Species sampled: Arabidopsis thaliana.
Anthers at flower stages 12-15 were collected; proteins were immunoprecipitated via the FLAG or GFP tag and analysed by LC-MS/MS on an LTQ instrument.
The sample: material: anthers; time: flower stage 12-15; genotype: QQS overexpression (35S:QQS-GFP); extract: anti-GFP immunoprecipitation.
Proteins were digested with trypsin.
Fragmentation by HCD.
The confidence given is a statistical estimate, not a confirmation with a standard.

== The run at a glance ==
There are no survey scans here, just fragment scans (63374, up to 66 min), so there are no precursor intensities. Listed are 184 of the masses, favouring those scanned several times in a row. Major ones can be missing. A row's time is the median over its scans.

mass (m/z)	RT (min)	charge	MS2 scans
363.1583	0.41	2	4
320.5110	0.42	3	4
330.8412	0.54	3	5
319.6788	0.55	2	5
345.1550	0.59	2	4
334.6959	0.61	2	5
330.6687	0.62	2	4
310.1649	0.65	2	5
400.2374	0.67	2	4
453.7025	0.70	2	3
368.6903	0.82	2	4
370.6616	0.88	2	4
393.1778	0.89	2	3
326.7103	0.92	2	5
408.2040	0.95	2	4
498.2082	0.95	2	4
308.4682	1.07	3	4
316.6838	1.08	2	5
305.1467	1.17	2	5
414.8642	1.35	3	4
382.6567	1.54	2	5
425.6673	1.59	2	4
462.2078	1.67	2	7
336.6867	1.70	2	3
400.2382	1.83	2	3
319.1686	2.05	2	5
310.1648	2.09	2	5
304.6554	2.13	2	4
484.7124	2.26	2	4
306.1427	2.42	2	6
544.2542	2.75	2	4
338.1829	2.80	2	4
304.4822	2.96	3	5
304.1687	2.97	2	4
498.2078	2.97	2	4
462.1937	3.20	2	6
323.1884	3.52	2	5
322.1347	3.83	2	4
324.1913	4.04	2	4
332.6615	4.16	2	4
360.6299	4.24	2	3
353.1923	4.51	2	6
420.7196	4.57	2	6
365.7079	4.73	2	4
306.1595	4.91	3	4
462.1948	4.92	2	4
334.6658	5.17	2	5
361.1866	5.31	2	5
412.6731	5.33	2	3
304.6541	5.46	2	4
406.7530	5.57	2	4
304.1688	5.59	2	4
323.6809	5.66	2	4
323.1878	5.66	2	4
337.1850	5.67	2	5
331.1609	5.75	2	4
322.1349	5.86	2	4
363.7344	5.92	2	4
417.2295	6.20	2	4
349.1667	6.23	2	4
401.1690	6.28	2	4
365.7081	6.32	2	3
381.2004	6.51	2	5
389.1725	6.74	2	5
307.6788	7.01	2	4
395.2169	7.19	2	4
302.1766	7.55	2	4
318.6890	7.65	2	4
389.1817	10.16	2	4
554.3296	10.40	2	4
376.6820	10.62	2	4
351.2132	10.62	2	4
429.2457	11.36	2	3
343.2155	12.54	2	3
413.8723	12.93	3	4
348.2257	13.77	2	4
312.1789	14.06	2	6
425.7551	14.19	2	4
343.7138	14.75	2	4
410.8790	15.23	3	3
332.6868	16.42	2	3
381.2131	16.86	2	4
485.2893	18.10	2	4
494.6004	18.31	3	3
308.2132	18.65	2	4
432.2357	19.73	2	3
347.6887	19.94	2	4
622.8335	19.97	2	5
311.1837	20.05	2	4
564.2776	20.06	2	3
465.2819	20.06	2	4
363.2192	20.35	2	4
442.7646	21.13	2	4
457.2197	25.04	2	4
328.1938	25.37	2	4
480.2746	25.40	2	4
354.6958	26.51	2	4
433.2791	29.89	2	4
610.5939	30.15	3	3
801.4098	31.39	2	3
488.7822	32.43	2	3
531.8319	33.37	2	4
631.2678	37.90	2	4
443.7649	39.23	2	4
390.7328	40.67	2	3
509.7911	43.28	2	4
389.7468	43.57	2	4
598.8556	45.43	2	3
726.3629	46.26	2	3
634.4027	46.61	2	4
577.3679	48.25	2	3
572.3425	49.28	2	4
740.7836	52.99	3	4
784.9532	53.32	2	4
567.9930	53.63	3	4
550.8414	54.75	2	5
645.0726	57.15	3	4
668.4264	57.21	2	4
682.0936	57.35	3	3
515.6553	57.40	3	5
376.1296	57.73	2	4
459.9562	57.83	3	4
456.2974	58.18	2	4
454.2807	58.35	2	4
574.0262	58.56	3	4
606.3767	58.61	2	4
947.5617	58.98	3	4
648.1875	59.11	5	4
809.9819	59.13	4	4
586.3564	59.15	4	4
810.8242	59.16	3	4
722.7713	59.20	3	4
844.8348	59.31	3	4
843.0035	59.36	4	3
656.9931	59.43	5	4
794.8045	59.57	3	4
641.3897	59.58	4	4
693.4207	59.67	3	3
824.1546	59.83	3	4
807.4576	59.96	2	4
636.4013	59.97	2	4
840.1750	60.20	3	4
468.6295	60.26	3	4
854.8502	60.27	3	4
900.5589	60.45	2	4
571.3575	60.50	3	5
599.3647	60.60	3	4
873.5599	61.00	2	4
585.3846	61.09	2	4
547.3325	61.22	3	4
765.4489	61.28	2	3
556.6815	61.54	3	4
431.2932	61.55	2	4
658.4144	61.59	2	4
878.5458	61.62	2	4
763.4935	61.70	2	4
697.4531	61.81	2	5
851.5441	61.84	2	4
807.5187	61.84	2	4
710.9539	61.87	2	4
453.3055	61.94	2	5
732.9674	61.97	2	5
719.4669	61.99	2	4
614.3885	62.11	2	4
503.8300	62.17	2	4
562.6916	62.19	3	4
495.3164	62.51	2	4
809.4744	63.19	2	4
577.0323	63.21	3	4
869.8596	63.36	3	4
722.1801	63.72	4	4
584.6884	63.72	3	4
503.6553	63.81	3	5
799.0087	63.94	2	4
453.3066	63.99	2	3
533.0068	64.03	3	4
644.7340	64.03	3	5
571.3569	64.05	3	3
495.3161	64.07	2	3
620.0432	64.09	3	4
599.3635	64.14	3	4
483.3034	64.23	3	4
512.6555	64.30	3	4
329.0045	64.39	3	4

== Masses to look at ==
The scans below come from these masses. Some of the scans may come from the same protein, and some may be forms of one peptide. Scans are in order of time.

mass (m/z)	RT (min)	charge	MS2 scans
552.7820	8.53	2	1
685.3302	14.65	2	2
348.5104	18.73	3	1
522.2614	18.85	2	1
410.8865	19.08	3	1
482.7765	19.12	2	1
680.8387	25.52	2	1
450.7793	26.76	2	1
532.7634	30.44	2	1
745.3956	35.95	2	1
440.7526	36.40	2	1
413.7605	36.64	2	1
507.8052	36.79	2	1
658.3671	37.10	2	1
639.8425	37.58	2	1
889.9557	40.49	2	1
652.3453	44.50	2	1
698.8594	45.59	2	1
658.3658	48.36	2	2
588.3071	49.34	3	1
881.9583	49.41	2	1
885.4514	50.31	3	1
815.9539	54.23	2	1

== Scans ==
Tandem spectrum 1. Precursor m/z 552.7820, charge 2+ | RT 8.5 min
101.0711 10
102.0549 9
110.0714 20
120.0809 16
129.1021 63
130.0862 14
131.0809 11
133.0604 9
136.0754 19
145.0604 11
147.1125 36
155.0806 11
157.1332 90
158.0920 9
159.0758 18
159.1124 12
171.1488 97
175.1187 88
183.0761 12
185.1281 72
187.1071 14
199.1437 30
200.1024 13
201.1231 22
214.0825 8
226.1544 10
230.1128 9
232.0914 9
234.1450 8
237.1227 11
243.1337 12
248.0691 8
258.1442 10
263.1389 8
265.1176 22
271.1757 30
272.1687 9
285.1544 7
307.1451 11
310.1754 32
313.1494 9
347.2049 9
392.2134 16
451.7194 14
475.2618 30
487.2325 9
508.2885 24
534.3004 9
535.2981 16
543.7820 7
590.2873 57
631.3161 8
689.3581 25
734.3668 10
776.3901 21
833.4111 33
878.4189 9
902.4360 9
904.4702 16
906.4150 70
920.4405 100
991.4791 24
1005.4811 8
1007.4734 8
Putative peptide: VVGDENVGTSK
Chance of being right: 95%
Not ruled out: none found
Protein: Arogenate dehydratase 5, chloroplastic (ADT5, Q9FNJ8)
Fragment annotation: 147.1125 y1, 234.1450 y2, 392.2134 y4, 734.3668 y7, 906.4150 y9, 1005.4811 y10, 199.1437 b2, 129.1021 y1-H2O, 130.0862 y1-NH3, 171.1488 a2, 258.1442 int VGT, 102.0549 Imm-E
Probably mixed in: LASGSVDQTAR [z=2] - 175.1187 y1, 185.1281 b2, 347.2049 y3, 475.2618 y4, 590.2873 y5, 689.3581 y6, 776.3901 y7, 833.4111 y8, 920.4405 y9, 991.4791 y10

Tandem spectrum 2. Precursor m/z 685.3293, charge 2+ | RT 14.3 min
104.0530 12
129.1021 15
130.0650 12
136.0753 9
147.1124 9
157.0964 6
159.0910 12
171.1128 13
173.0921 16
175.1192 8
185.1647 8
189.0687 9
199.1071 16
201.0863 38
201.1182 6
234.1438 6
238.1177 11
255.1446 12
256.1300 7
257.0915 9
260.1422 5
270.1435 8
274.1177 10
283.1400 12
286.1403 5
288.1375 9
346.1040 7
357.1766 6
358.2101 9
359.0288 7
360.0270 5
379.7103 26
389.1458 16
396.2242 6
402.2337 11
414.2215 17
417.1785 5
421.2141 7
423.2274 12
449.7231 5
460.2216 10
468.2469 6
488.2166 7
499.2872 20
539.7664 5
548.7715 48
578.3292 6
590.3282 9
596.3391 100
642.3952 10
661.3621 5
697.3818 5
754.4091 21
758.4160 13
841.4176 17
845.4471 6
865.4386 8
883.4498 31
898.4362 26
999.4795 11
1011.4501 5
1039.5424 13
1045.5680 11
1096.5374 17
Putative peptide: WSPTGPGTNNPNK
Chance of being right: 99%
Not ruled out: none found
Protein: WD40 repeat-containing protein HOS15 (HOS15, Q9FN19)
Fragment annotation: 147.1124 y1, 358.2101 y3, 841.4176 y8, 421.2141 y8²⁺, 898.4362 y9, 449.7231 y9²⁺, 999.4795 y10, 1096.5374 y11, 548.7715 y11²⁺, 274.1177 b2, 129.1021 y1-H2O, 539.7664 y11-H2O²⁺, 238.1177 int PTG-H2O, 256.1300 int PTG, 286.1403 int SPT, 159.0910 Imm-W

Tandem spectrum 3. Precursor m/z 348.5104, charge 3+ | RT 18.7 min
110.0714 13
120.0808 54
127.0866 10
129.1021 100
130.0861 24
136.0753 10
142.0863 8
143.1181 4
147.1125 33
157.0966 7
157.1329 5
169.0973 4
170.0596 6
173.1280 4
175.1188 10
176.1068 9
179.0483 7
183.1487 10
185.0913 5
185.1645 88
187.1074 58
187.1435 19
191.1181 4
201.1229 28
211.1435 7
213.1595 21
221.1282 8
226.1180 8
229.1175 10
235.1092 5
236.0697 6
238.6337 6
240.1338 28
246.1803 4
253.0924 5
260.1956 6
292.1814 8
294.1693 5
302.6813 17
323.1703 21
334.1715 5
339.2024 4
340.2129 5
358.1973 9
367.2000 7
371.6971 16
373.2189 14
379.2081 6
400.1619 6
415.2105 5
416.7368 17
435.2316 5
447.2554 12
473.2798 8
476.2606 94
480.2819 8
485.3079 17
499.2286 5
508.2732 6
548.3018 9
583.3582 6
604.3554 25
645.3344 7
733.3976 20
Putative peptide: DVSPHDFVK
Chance of being right: 99%
Not ruled out: none found
Protein: Small ribosomal subunit protein eS19z (RPS19A, Q9SGA6) (or a close relative)
Fragment annotation: 147.1125 y1, 246.1803 y2, 508.2732 y4, 645.3344 y5, 323.1703 y5²⁺, 371.6971 y6²⁺, 415.2105 y7²⁺, 129.1021 y1-H2O, 130.0861 y1-NH3, 187.1074 a2, 400.1619 int HDF, 499.2286 int HDFV, 110.0714 Imm-H, 120.0808 Imm-F
Probably mixed in: VIVEKPFGR [z=3] - 175.1188 y1, 213.1595 b2, 379.2081 y3, 476.2606 y4, 604.3554 y5, 733.3976 y6

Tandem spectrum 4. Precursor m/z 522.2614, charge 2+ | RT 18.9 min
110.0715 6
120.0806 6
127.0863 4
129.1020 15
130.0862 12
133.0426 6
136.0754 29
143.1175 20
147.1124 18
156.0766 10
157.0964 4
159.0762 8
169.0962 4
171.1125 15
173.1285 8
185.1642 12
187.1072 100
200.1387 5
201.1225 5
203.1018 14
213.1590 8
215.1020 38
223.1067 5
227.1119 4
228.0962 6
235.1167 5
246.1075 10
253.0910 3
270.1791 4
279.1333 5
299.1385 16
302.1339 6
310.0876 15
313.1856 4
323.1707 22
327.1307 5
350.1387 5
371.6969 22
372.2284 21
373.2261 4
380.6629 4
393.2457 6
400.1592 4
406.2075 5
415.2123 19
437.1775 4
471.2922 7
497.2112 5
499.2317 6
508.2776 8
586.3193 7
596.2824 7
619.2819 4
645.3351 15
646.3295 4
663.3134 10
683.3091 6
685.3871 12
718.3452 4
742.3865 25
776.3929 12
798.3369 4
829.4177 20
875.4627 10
Same neutral mass as scan 3, in a different charge state and at about the same time. Recurring here: that scan's y1, y4, y5, y5²⁺, y6²⁺ and y7²⁺.
Putative peptide: DVSPHDFVK
Chance of being right: 99%
Not ruled out: none found
Protein: Small ribosomal subunit protein eS19z (RPS19A, Q9SGA6) (or a close relative)
Fragment annotation: 147.1124 y1, 393.2457 y3, 508.2776 y4, 645.3351 y5, 323.1707 y5²⁺, 742.3865 y6, 371.6969 y6²⁺, 829.4177 y7, 415.2123 y7²⁺, 215.1020 b2, 302.1339 b3, 798.3369 b7, 129.1020 y1-H2O, 130.0862 y1-NH3, 406.2075 y7-H2O²⁺, 187.1072 a2, 235.1167 int PH, 253.0910 int HD, 400.1592 int HDF, 437.1775 int SPHD, 497.2112 int PHDF, 499.2317 int HDFV, 596.2824 int PHDFV, 110.0715 Imm-H, 120.0806 Imm-F
Probably mixed in: TGSIVDVPAGK [z=2] - 159.0762 b2, 246.1075 b3, 471.2922 y5, 586.3193 y6, 685.3871 y7

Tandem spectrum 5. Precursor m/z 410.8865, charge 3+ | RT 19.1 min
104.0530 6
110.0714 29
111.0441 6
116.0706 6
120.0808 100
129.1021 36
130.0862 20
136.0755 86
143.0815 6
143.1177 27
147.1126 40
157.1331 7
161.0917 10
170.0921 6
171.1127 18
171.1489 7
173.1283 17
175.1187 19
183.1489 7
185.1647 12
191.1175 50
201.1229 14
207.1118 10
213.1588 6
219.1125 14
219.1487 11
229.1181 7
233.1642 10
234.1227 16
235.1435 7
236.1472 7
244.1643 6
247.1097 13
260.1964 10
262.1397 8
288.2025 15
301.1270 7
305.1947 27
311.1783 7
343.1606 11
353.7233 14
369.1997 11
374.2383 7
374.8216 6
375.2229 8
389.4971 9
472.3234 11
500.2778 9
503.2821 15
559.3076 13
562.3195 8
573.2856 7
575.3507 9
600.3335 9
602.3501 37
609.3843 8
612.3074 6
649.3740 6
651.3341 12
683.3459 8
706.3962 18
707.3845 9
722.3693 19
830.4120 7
Putative peptide: TSIVFAAQEHK
Chance of being right: 99%
Not ruled out: none found
Protein: Arogenate dehydratase 5, chloroplastic (ADT5, Q9FNJ8) (or a close relative)
Fragment annotation: 147.1126 y1, 207.1118 y3²⁺, 612.3074 y5, 683.3459 y6, 830.4120 y7, 129.1021 y1-H2O, 130.0862 y1-NH3, 161.0917 a2, 110.0714 Imm-H, 120.0808 Imm-F

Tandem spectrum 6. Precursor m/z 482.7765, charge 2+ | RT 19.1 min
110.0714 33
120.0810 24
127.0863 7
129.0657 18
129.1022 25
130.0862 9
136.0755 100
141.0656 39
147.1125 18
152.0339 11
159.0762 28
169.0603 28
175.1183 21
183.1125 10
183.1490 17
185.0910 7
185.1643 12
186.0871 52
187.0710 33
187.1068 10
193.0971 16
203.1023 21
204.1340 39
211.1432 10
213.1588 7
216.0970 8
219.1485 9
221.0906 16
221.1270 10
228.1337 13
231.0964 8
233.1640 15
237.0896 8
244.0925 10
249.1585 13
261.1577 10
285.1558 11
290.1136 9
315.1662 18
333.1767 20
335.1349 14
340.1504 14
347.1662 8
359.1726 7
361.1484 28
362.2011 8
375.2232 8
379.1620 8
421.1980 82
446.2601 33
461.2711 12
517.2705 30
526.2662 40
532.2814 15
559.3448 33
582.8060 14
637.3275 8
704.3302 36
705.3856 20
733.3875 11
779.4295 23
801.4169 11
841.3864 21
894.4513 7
Putative peptide: LNYIVTNK
Chance of being right: 90%
Not ruled out: none found
Protein: Glutamine--tRNA ligase, cytoplasmic (OVA9, Q8W4F3)
Fragment annotation: 147.1125 y1, 261.1577 y2, 362.2011 y3, 461.2711 y4, 228.1337 b2, 129.1022 y1-H2O, 130.0862 y1-NH3, 801.4169 b7-NH3, 136.0755 Imm-Y
Probably mixed in: GQVLPIHGDGSNVR [z=3] - 175.1183 y1, 186.0871 b2, 285.1558 b3, 532.2814 y5, 704.3302 y7, 841.3864 y8

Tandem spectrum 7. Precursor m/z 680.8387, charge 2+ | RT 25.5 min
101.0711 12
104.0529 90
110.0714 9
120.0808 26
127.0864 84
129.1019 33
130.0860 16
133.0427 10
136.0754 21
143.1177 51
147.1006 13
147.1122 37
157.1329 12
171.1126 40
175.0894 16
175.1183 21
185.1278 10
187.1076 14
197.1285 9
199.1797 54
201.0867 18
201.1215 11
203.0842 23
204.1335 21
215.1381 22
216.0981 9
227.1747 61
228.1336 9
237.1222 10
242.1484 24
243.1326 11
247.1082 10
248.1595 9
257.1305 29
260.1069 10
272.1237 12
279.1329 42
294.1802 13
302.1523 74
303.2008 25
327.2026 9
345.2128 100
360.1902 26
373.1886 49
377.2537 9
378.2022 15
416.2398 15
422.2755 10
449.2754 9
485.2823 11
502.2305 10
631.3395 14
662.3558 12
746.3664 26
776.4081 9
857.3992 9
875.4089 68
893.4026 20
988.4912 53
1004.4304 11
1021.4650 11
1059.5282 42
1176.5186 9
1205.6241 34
Putative peptide: GLMAIEDNTAPTK
Chance of being right: 90%
Not ruled out: none found
Protein: Beta carbonic anhydrase 3 (BCA3, Q9ZUC2)
Fragment annotation: 147.1122 y1, 248.1595 y2, 345.2128 y3, 631.3395 y6, 746.3664 y7, 875.4089 y8, 988.4912 y9, 1059.5282 y10, 171.1126 b2, 302.1523 b3, 373.1886 b4, 129.1019 y1-H2O, 130.0860 y1-NH3, 327.2026 y3-H2O, 857.3992 y8-H2O, 143.1177 a2, 157.1329 int AI-CO, 175.0894 int MA-CO, 185.1278 int AI, 203.0842 int MA, 215.1381 int IE-CO, 216.0981 int NT, 243.1326 int IE, 104.0529 Imm-M

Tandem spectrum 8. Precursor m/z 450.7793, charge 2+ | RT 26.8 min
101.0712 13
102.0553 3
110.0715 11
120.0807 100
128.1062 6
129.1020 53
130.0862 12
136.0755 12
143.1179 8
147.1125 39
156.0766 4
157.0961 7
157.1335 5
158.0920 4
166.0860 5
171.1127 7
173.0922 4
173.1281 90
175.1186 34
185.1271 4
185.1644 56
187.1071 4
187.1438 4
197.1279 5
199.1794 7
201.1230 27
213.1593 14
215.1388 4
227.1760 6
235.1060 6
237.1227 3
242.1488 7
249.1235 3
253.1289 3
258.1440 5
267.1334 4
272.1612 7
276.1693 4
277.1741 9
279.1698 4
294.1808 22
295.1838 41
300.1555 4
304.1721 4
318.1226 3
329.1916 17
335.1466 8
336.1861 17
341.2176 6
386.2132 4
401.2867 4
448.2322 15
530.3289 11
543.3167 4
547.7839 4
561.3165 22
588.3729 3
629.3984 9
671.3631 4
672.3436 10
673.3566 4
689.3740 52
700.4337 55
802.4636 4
Putative peptide: TVAVEIIR
Chance of being right: 98%
Not ruled out: none found
Protein: hypothetical protein (AT9943_LOCUS21970, A0A7G2FM15)
Fragment annotation: 175.1186 y1, 401.2867 y3, 530.3289 y4, 629.3984 y5, 700.4337 y6, 201.1230 b2, 272.1612 b3, 158.0920 y1-NH3, 173.1281 a2, 300.1555 int AVE, 102.0553 Imm-E

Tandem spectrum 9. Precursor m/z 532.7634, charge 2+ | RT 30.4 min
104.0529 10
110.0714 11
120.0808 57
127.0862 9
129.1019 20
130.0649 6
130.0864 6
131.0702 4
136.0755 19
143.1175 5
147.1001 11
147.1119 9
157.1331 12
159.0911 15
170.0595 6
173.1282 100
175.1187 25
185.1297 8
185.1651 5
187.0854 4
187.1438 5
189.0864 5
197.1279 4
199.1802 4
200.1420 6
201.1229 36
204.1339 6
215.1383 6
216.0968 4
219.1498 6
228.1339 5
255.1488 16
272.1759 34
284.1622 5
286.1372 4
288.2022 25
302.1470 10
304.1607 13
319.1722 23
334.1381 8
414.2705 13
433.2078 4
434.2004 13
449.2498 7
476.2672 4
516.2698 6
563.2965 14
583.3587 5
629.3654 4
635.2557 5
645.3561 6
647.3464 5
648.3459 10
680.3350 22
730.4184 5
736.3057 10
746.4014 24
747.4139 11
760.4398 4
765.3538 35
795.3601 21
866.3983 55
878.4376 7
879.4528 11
Putative peptide: WISDSGMLR
Chance of being right: 99%
Not ruled out: none found
Protein: hypothetical protein (AT9943_LOCUS21970, A0A7G2FM15)
Fragment annotation: 175.1187 y1, 288.2022 y2, 476.2672 y4, 563.2965 y5, 765.3538 y7, 878.4376 y8, 272.1759 a2, 104.0529 Imm-M, 159.0911 Imm-W
Probably mixed in: SIADFVDSGR [z=2] - 201.1229 b2, 319.1722 y3, 434.2004 y4, 680.3350 y6, 795.3601 y7, 866.3983 y8

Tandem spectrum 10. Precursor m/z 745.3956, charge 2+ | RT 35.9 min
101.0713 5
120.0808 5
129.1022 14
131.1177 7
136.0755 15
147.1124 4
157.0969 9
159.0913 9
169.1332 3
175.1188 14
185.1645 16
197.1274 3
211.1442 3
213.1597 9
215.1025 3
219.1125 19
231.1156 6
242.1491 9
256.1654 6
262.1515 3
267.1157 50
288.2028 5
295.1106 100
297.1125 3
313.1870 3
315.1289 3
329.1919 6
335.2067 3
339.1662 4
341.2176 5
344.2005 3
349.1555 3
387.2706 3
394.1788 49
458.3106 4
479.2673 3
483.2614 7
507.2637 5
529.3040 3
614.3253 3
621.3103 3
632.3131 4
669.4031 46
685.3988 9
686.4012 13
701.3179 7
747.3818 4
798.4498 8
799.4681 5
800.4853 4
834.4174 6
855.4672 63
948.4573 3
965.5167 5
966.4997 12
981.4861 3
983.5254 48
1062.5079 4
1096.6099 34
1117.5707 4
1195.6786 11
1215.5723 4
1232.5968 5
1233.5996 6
Putative peptide: YMVIQGEPNAVIR
Chance of being right: 99%
Not ruled out: none found
Protein: Profilin-5 (PRF5, Q38905) (or a close relative)
Fragment annotation: 175.1188 y1, 288.2028 y2, 387.2706 y3, 458.3106 y4, 669.4031 y6, 335.2067 y6²⁺, 798.4498 y7, 855.4672 y8, 983.5254 y9, 1096.6099 y10, 1195.6786 y11, 295.1106 b2, 394.1788 b3, 507.2637 b4, 965.5167 y9-H2O, 966.4997 y9-NH3, 483.2614 y9-H2O²⁺, 267.1157 a2, 479.2673 a4, 185.1645 int VI-CO, 213.1597 int VI, 231.1156 int MV, 242.1491 int IQ, 315.1289 int QGE, 341.2176 int VIQ, 344.2005 int MVI, 101.0713 Imm-Q, 136.0755 Imm-Y

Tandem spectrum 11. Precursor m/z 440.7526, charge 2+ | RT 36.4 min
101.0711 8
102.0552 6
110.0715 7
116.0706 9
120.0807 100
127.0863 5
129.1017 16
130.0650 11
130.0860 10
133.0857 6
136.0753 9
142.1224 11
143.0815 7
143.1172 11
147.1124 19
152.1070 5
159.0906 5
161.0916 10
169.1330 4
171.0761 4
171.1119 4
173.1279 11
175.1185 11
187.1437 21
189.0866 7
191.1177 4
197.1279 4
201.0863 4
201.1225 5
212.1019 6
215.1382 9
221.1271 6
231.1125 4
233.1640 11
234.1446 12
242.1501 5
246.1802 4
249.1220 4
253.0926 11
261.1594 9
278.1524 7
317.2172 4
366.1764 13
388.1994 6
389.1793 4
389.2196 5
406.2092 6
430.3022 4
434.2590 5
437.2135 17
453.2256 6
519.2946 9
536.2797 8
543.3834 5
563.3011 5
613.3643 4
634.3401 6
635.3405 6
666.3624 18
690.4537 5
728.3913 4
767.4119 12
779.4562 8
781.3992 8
Putative peptide: LTFLQMK
Chance of being right: 99%
Not ruled out: none found
Protein: hypothetical protein (AT9943_LOCUS21970, A0A7G2FM15)
Fragment annotation: 147.1124 y1, 278.1524 y2, 406.2092 y3, 519.2946 y4, 666.3624 y5, 767.4119 y6, 215.1382 b2, 129.1017 y1-H2O, 130.0860 y1-NH3, 388.1994 y3-H2O, 197.1279 b2-H2O, 187.1437 a2, 389.2196 int FLQ, 101.0711 Imm-Q, 120.0807 Imm-F
Probably mixed in: DHLAVFAESLSK [z=3] - 234.1446 y2, 253.0926 b2, 366.1764 b3, 434.2590 y4, 437.2135 b4, 536.2797 b5, 563.3011 y5, 634.3401 y6

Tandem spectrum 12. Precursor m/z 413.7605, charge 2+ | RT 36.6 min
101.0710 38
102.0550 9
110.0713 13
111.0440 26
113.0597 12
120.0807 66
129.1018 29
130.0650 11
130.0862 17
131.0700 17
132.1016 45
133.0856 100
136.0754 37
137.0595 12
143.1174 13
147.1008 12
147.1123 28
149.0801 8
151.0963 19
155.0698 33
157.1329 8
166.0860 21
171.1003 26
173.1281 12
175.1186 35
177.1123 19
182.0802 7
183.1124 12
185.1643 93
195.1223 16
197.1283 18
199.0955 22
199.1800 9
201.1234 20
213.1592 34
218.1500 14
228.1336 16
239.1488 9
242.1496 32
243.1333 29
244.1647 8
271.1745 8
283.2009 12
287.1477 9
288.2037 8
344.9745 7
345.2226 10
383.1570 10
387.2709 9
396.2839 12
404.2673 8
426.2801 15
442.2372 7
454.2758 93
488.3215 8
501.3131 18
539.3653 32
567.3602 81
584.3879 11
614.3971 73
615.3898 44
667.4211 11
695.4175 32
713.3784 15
Putative peptide: RPSLLQL
Chance of being right: 85%
Not ruled out: none found
Protein: Probable NOT transcription complex subunit VIP2 (VIP2, Q9FPW4)
Fragment annotation: 132.1016 y1, 454.2758 b4, 567.3602 b5, 695.4175 b6, 242.1496 y2-H2O, 243.1333 y2-NH3, 426.2801 a4, 539.3653 a5, 667.4211 a6, 101.0710 Imm-Q

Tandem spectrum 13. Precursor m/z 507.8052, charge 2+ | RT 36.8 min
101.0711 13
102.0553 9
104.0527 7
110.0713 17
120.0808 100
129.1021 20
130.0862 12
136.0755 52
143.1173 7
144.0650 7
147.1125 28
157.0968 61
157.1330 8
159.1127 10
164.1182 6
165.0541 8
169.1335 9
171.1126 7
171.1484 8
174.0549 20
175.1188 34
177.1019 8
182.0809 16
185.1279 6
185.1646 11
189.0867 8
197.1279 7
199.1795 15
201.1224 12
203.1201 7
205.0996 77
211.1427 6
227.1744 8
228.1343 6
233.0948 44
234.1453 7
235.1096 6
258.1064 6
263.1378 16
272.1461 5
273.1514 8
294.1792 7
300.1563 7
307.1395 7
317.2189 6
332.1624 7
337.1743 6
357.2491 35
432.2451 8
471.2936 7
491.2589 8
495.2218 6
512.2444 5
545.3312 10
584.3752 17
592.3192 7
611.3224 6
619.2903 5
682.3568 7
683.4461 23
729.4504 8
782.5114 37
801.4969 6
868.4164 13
Putative peptide: TMVVLNPLK
Chance of being right: 99%
Not ruled out: none found
Protein: Glutamine--tRNA ligase, cytoplasmic (OVA9, Q8W4F3)
Fragment annotation: 147.1125 y1, 357.2491 y3, 471.2936 y4, 584.3752 y5, 683.4461 y6, 782.5114 y7, 233.0948 b2, 332.1624 b3, 129.1021 y1-H2O, 130.0862 y1-NH3, 205.0996 a2, 104.0527 Imm-M
Probably mixed in: VPHANQAAALIDAVK [z=3] - 197.1279 b2, 317.2189 y3, 432.2451 y4, 545.3312 y5, 729.4504 y7

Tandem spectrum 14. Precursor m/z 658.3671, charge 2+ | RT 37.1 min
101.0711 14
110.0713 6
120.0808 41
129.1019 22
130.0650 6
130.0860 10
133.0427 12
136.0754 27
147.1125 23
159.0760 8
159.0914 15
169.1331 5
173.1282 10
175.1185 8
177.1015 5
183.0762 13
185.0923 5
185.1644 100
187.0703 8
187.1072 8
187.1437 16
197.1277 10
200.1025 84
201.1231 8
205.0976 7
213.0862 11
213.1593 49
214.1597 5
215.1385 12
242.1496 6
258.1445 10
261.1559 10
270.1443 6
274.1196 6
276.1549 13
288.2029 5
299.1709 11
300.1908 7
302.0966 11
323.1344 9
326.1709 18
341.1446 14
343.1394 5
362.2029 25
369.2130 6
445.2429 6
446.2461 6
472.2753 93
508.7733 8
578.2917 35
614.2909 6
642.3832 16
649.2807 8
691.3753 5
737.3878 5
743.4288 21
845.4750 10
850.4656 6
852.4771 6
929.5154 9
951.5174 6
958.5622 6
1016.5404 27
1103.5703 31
Putative peptide: LVEENKQLQSK
Chance of being right: 40%
Not ruled out: none found
Protein: Threonine-tRNA ligase 2 (At3g57320, A8MQN7), if the peptide is right
Fragment annotation: 147.1125 y1, 362.2029 y3, 845.4750 y7, 1103.5703 y9, 213.1593 b2, 129.1019 y1-H2O, 130.0860 y1-NH3, 185.1644 a2, 101.0711 Imm-Q

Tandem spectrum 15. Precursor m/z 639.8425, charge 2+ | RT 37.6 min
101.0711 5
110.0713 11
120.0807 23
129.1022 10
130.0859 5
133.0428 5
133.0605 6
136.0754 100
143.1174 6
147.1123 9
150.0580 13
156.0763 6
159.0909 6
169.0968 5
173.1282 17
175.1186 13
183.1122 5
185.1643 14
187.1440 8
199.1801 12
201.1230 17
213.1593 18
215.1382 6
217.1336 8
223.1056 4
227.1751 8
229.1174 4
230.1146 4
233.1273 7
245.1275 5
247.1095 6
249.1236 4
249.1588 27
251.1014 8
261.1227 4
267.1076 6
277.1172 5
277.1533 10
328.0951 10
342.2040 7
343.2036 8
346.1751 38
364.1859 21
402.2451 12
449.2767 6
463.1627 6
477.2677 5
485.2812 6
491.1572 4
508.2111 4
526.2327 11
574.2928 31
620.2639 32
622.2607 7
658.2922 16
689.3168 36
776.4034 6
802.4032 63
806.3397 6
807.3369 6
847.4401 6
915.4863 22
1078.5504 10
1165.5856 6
Putative peptide: LSYILDGDNLR
Chance of being right: 90%
Not ruled out: none found
Protein: Adenylyl-sulfate kinase 3 (APK3, Q9SRW7)
Fragment annotation: 175.1186 y1, 402.2451 y3, 574.2928 y5, 689.3168 y6, 802.4032 y7, 915.4863 y8, 1078.5504 y9, 1165.5856 y10, 201.1230 b2, 364.1859 b3, 477.2677 b4, 183.1122 b2-H2O, 346.1751 b3-H2O, 173.1282 a2, 449.2767 a4, 199.1801 int IL-CO, 223.1056 int SY-CO, 227.1751 int IL, 229.1174 int LD, 249.1588 int YI-CO, 251.1014 int SY, 277.1533 int YI, 342.2040 int ILD, 136.0754 Imm-Y

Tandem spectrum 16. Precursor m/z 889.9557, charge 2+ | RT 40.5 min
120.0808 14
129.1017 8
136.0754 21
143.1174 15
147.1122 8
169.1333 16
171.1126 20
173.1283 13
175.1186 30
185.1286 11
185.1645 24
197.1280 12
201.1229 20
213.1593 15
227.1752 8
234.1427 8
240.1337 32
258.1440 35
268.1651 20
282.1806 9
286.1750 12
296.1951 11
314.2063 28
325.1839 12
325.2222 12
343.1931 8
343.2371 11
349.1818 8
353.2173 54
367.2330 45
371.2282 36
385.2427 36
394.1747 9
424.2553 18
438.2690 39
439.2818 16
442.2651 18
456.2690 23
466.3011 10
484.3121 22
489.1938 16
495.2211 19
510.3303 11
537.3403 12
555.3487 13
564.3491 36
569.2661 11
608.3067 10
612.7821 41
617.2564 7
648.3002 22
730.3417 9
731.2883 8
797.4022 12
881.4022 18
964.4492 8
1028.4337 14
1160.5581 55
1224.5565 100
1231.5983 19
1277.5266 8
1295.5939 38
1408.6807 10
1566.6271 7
Putative peptide: AVSLLAPVM[Oxidation]GSEITC[Carbamidomethyl]SK
Chance of being right: 99%
Not ruled out: none found
Protein: Serine/threonine-protein phosphatase 2A 65 kDa regulatory subunit A beta isoform (PP2AA2, Q38950) (or a close relative)
Fragment annotation: 147.1122 y1, 234.1427 y2, 394.1747 y3, 495.2211 y4, 608.3067 y5, 881.4022 y8, 1028.4337 y9, 1224.5565 y11, 612.7821 y11²⁺, 1295.5939 y12, 648.3002 y12²⁺, 1408.6807 y13, 171.1126 b2, 258.1440 b3, 371.2282 b4, 484.3121 b5, 555.3487 b6, 129.1017 y1-H2O, 1160.5581 y11-CH4SO, 1231.5983 y12-CH4SO, 240.1337 b3-H2O, 353.2173 b4-H2O, 466.3011 b5-H2O, 537.3403 b6-H2O, 143.1174 a2, 169.1333 int PV-CO, 173.1283 int SL-CO, 185.1286 int LA, 197.1280 int PV, 201.1229 int SL, 227.1752 int LL, 268.1651 int APV, 282.1806 int LAP, 296.1951 int SLL-H2O, 314.2063 int SLL, 385.2427 int SLLA, 617.2564 int PVM[Oxidation]GSE

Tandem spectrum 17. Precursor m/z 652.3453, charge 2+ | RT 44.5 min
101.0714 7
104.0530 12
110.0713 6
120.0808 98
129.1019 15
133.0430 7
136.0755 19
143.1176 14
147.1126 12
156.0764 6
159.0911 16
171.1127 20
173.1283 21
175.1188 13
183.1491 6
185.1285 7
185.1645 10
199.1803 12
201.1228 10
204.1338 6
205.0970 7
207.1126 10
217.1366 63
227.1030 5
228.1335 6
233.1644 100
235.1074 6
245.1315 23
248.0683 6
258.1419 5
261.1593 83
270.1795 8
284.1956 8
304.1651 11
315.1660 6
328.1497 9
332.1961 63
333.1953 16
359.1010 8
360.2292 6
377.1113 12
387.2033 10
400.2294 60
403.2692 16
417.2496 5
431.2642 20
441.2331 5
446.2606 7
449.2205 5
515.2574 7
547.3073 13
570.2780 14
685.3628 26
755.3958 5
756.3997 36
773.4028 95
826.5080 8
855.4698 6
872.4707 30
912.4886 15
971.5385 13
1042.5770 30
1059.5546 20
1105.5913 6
Putative peptide: MIFGVAGIDPQR
Chance of being right: 99%
Not ruled out: none found
Protein: ABC transporter I family member 20 (ABCI20, Q9LZ98)
Fragment annotation: 175.1188 y1, 400.2294 y3, 515.2574 y4, 685.3628 y6, 756.3997 y7, 855.4698 y8, 912.4886 y9, 1059.5546 y10, 245.1315 b2, 449.2205 b4, 217.1366 a2, 228.1335 int GVA, 304.1651 int FGV, 417.2496 int IFGV, 101.0714 Imm-Q, 104.0530 Imm-M, 120.0808 Imm-F

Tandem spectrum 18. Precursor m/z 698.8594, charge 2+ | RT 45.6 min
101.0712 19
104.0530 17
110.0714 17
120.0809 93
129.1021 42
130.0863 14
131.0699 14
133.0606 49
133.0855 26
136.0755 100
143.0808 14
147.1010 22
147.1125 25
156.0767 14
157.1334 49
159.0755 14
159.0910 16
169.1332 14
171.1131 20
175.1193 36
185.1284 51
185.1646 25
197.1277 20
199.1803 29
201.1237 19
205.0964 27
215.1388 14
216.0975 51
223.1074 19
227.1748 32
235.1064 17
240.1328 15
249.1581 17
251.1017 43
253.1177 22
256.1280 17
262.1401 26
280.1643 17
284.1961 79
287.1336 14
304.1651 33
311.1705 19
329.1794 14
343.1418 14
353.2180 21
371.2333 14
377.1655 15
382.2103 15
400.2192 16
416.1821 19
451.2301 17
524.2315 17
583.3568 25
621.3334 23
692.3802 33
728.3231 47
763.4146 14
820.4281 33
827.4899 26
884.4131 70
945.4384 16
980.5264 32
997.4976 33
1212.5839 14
Putative peptide: LASQLGVGFFDDK
Chance of being right: 99%
Not ruled out: none found
Protein: Serine/threonine-protein phosphatase 2A 65 kDa regulatory subunit A beta isoform (PP2AA2, Q38950)
Fragment annotation: 147.1125 y1, 262.1401 y2, 377.1655 y3, 524.2315 y4, 728.3231 y6, 884.4131 y8, 997.4976 y9, 1212.5839 y11, 185.1284 b2, 400.2192 b4, 129.1021 y1-H2O, 130.0863 y1-NH3, 382.2103 b4-H2O, 157.1334 a2, 287.1336 int ASQ, 304.1651 int VGF, 311.1705 int SQL-H2O, 329.1794 int SQL, 451.2301 int VGFF, 101.0712 Imm-Q, 120.0809 Imm-F

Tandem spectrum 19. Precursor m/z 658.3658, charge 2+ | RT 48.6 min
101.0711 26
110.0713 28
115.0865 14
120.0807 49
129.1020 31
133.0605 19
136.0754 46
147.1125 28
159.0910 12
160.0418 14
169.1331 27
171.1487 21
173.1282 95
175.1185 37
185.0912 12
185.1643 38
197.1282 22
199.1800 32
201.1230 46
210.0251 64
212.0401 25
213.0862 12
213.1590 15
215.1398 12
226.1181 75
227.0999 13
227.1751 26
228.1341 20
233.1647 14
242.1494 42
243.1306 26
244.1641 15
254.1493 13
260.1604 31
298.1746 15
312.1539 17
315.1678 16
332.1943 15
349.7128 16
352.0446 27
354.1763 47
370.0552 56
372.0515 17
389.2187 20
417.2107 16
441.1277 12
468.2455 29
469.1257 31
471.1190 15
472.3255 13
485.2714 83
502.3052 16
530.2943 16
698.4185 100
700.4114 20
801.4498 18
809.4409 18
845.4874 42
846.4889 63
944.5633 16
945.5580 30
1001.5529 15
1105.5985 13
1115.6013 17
Putative peptide: SINSLENLLNAK
Chance of being right: 90%
Not ruled out: none found
Protein: Dicer-like protein 4 (DCL4, P84634)
Fragment annotation: 147.1125 y1, 332.1943 y3, 801.4498 y7, 1001.5529 y9, 1115.6013 y10, 201.1230 b2, 315.1678 b3, 129.1020 y1-H2O, 173.1282 a2

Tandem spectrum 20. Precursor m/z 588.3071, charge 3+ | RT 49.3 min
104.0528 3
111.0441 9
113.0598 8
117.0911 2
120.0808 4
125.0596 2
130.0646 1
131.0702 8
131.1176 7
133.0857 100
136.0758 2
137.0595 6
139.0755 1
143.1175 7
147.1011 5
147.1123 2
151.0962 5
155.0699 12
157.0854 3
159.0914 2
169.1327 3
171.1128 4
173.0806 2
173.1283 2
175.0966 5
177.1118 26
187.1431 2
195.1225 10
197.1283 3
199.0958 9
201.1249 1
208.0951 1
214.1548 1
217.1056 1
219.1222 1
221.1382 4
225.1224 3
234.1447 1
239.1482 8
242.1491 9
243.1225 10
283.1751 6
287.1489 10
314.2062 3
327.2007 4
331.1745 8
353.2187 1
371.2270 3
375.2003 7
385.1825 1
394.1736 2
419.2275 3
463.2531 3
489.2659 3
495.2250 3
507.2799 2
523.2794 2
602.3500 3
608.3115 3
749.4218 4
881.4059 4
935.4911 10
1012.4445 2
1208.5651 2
Against scan 16, this peptide measures about 16.00 Da lighter. Recurring here: that scan's b2, b4, y1, y2, y3, y4, y5 and y8. Moved by the same mass: scan 16's y9 to 1012.4445, y11 to 1208.5651.
Putative peptide: AVSLLAPVMGSEITC[Carbamidomethyl]SK
Chance of being right: 90%
Not ruled out: none found
Protein: Serine/threonine-protein phosphatase 2A 65 kDa regulatory subunit A beta isoform (PP2AA2, Q38950) (or a close relative)
Fragment annotation: 147.1123 y1, 234.1447 y2, 394.1736 y3, 495.2250 y4, 608.3115 y5, 881.4059 y8, 1012.4445 y9, 1208.5651 y11, 171.1128 b2, 371.2270 b4, 353.2187 b4-H2O, 143.1175 a2, 104.0528 Imm-M

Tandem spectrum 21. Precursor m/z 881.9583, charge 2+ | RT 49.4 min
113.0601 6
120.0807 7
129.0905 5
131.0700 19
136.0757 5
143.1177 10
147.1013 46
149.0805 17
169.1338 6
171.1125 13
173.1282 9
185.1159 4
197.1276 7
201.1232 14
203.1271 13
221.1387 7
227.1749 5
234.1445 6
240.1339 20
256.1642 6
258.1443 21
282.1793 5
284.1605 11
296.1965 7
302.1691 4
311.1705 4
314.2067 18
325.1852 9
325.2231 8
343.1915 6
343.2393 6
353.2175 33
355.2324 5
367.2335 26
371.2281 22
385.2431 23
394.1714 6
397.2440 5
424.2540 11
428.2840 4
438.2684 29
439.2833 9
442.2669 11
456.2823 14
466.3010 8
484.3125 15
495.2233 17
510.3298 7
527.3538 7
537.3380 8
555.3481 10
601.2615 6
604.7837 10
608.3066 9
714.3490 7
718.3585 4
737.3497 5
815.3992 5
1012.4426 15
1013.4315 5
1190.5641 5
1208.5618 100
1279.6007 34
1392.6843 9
Same neutral mass as scan 20, at another charge and at about the same time. Shared peaks include scan 20's b2, b4, y2, y3, y4, y5, y9 and y11.
Putative peptide: AVSLLAPVMGSEITC[Carbamidomethyl]SK
Chance of being right: 99%
Not ruled out: none found
Protein: Serine/threonine-protein phosphatase 2A 65 kDa regulatory subunit A beta isoform (PP2AA2, Q38950) (or a close relative)
Fragment annotation: 234.1445 y2, 394.1714 y3, 495.2233 y4, 608.3066 y5, 737.3497 y6, 1012.4426 y9, 1208.5618 y11, 604.7837 y11²⁺, 1279.6007 y12, 1392.6843 y13, 171.1125 b2, 258.1443 b3, 371.2281 b4, 484.3125 b5, 555.3481 b6, 240.1339 b3-H2O, 353.2175 b4-H2O, 466.3010 b5-H2O, 537.3380 b6-H2O, 143.1177 a2, 527.3538 a6, 169.1338 int PV-CO, 173.1282 int SL-CO, 197.1276 int PV, 201.1232 int SL, 227.1749 int LL, 282.1793 int LAP, 296.1965 int SLL-H2O, 314.2067 int SLL, 385.2431 int SLLA, 601.2615 int PVMGSE

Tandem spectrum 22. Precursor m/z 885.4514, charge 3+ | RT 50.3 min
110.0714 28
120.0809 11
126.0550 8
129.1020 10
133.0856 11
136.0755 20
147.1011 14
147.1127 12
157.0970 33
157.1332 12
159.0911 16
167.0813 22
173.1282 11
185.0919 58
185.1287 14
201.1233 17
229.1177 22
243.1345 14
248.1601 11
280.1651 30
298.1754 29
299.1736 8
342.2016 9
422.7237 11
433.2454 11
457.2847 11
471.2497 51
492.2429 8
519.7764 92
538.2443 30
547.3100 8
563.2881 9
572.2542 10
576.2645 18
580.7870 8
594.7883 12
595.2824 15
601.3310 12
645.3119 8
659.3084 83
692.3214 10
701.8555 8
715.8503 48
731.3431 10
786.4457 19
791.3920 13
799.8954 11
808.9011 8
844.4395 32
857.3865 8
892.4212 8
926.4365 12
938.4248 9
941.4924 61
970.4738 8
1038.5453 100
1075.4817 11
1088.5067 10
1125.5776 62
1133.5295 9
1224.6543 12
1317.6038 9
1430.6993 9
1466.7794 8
Putative peptide: PSLYDAYQHIELVSPPPAEAEVTK
Chance of being right: 99%
Not ruled out: none found
Protein: Diaminopimelate decarboxylase 1, chloroplastic (LYSA1, Q949X7)
Fragment annotation: 147.1127 y1, 248.1601 y2, 547.3100 y5, 844.4395 y8, 422.7237 y8²⁺, 941.4924 y9, 471.2497 y9²⁺, 1038.5453 y10, 519.7764 y10²⁺, 1125.5776 y11, 563.2881 y11²⁺, 1224.6543 y12, 1466.7794 y14, 185.0919 b2, 298.1754 b3, 576.2645 b5, 938.4248 b8, 1075.4817 b9, 538.2443 b9²⁺, 594.7883 b10²⁺, 1317.6038 b11, 659.3084 b11²⁺, 1430.6993 b12, 715.8503 b12²⁺, 808.9011 b14²⁺, 129.1020 y1-H2O, 167.0813 b2-H2O, 280.1651 b3-H2O, 799.8954 b14-H2O²⁺, 157.0970 a2, 173.1282 int SL-CO, 201.1233 int SL, 229.1177 int EV, 243.1345 int IE, 342.2016 int ELV, 492.2429 int PPPAE, 110.0714 Imm-H, 136.0755 Imm-Y

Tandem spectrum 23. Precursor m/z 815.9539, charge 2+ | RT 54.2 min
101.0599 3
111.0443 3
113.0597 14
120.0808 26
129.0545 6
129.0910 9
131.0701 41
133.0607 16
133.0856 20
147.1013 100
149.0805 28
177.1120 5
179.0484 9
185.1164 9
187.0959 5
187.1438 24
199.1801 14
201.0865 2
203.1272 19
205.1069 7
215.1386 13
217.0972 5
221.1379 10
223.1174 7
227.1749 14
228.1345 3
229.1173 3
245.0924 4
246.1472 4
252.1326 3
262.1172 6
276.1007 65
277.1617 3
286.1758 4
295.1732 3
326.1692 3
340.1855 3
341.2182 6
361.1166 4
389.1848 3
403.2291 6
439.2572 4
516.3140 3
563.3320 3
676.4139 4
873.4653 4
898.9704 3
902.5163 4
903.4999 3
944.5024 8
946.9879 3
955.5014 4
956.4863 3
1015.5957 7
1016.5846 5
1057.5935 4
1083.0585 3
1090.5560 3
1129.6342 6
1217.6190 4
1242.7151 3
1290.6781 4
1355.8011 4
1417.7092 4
Putative peptide: ILNPELAIQHILPC[Carbamidomethyl]
Chance of being right: 40%
Not ruled out: LLNPELAIQHILPC[Carbamidomethyl], probability 15%; ILNPEIAIQHILPC[Carbamidomethyl], probability 15%
These differ only by I and L, which have the same mass.
Protein: Serine/threonine-protein phosphatase 2A 65 kDa regulatory subunit A beta isoform (PP2AA2, Q38950) (or a close relative), if the peptide is right
Fragment annotation under the best match: 179.0484 y1, 276.1007 y2, 389.1848 y3, 1290.6781 y11, 227.1749 b2, 341.2182 b3, 1129.6342 b10, 1242.7151 b11, 1355.8011 b12, 199.1801 a2, 340.1855 int PEL

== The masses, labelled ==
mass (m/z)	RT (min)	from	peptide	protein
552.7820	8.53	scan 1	VVGDENVGTSK	ADT5
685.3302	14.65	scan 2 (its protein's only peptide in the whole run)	WSPTGPGTNNPNK	HOS15 (rests on one peptide)
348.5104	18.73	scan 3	DVSPHDFVK	RPS19A (or a close relative)
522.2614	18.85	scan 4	DVSPHDFVK	RPS19A (or a close relative)
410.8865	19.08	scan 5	TSIVFAAQEHK	ADT5 (or a close relative)
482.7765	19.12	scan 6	LNYIVTNK	OVA9
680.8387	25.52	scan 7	GLMAIEDNTAPTK	BCA3
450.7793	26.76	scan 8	TVAVEIIR	hypothetical protein (A0A7G2FM15)
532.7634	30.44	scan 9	WISDSGMLR	hypothetical protein (A0A7G2FM15)
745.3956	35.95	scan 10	YMVIQGEPNAVIR	PRF5 (or a close relative)
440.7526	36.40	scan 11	LTFLQMK	hypothetical protein (A0A7G2FM15)
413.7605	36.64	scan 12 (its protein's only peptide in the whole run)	RPSLLQL	VIP2 (rests on one peptide)
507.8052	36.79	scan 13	TMVVLNPLK	OVA9
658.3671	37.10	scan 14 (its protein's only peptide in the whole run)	LVEENKQLQSK (only a guess)	Threonine-tRNA ligase 2 (A8MQN7), if the peptide is right (rests on one peptide)
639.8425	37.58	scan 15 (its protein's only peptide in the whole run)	LSYILDGDNLR	APK3 (rests on one peptide)
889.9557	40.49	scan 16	AVSLLAPVM[Oxidation]GSEITC[Carbamidomethyl]SK	PP2AA2 (or a close relative)
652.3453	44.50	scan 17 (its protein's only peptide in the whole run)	MIFGVAGIDPQR	ABCI20 (rests on one peptide)
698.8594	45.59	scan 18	LASQLGVGFFDDK	PP2AA2
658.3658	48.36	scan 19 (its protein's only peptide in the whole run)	SINSLENLLNAK	DCL4 (rests on one peptide)
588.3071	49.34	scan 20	AVSLLAPVMGSEITC[Carbamidomethyl]SK	PP2AA2 (or a close relative)
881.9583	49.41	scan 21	AVSLLAPVMGSEITC[Carbamidomethyl]SK	PP2AA2 (or a close relative)
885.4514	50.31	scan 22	PSLYDAYQHIELVSPPPAEAEVTK	LYSA1
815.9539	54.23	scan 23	ILNPELAIQHILPC[Carbamidomethyl] (only a guess)	PP2AA2 (or a close relative), if the peptide is right

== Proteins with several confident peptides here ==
- Scans 1 and 5: 2 peptides of Arogenate dehydratase 5, chloroplastic (ADT5, Q9FNJ8). These scans cover residues 317-327 and 361-371 of its 425 residues. 1 of the peptides could also come from a close relative.
- Scans 6 and 13: 2 peptides of Glutamine--tRNA ligase, cytoplasmic (OVA9, Q8W4F3). These scans cover residues 511-518 and 581-589 of its 795 residues.
- Scans 8, 9 and 11: 3 peptides of hypothetical protein (AT9943_LOCUS21970, A0A7G2FM15). These scans cover residues 813-821 and 843-857 of its 890 residues.
- Scans 16, 18, 20 and 21: 2 peptides of Serine/threonine-protein phosphatase 2A 65 kDa regulatory subunit A beta isoform (PP2AA2, Q38950). These scans cover residues 424-436 and 498-514 of its 587 residues. 1 of the peptides could also come from a close relative. Scan 23 may belong here too.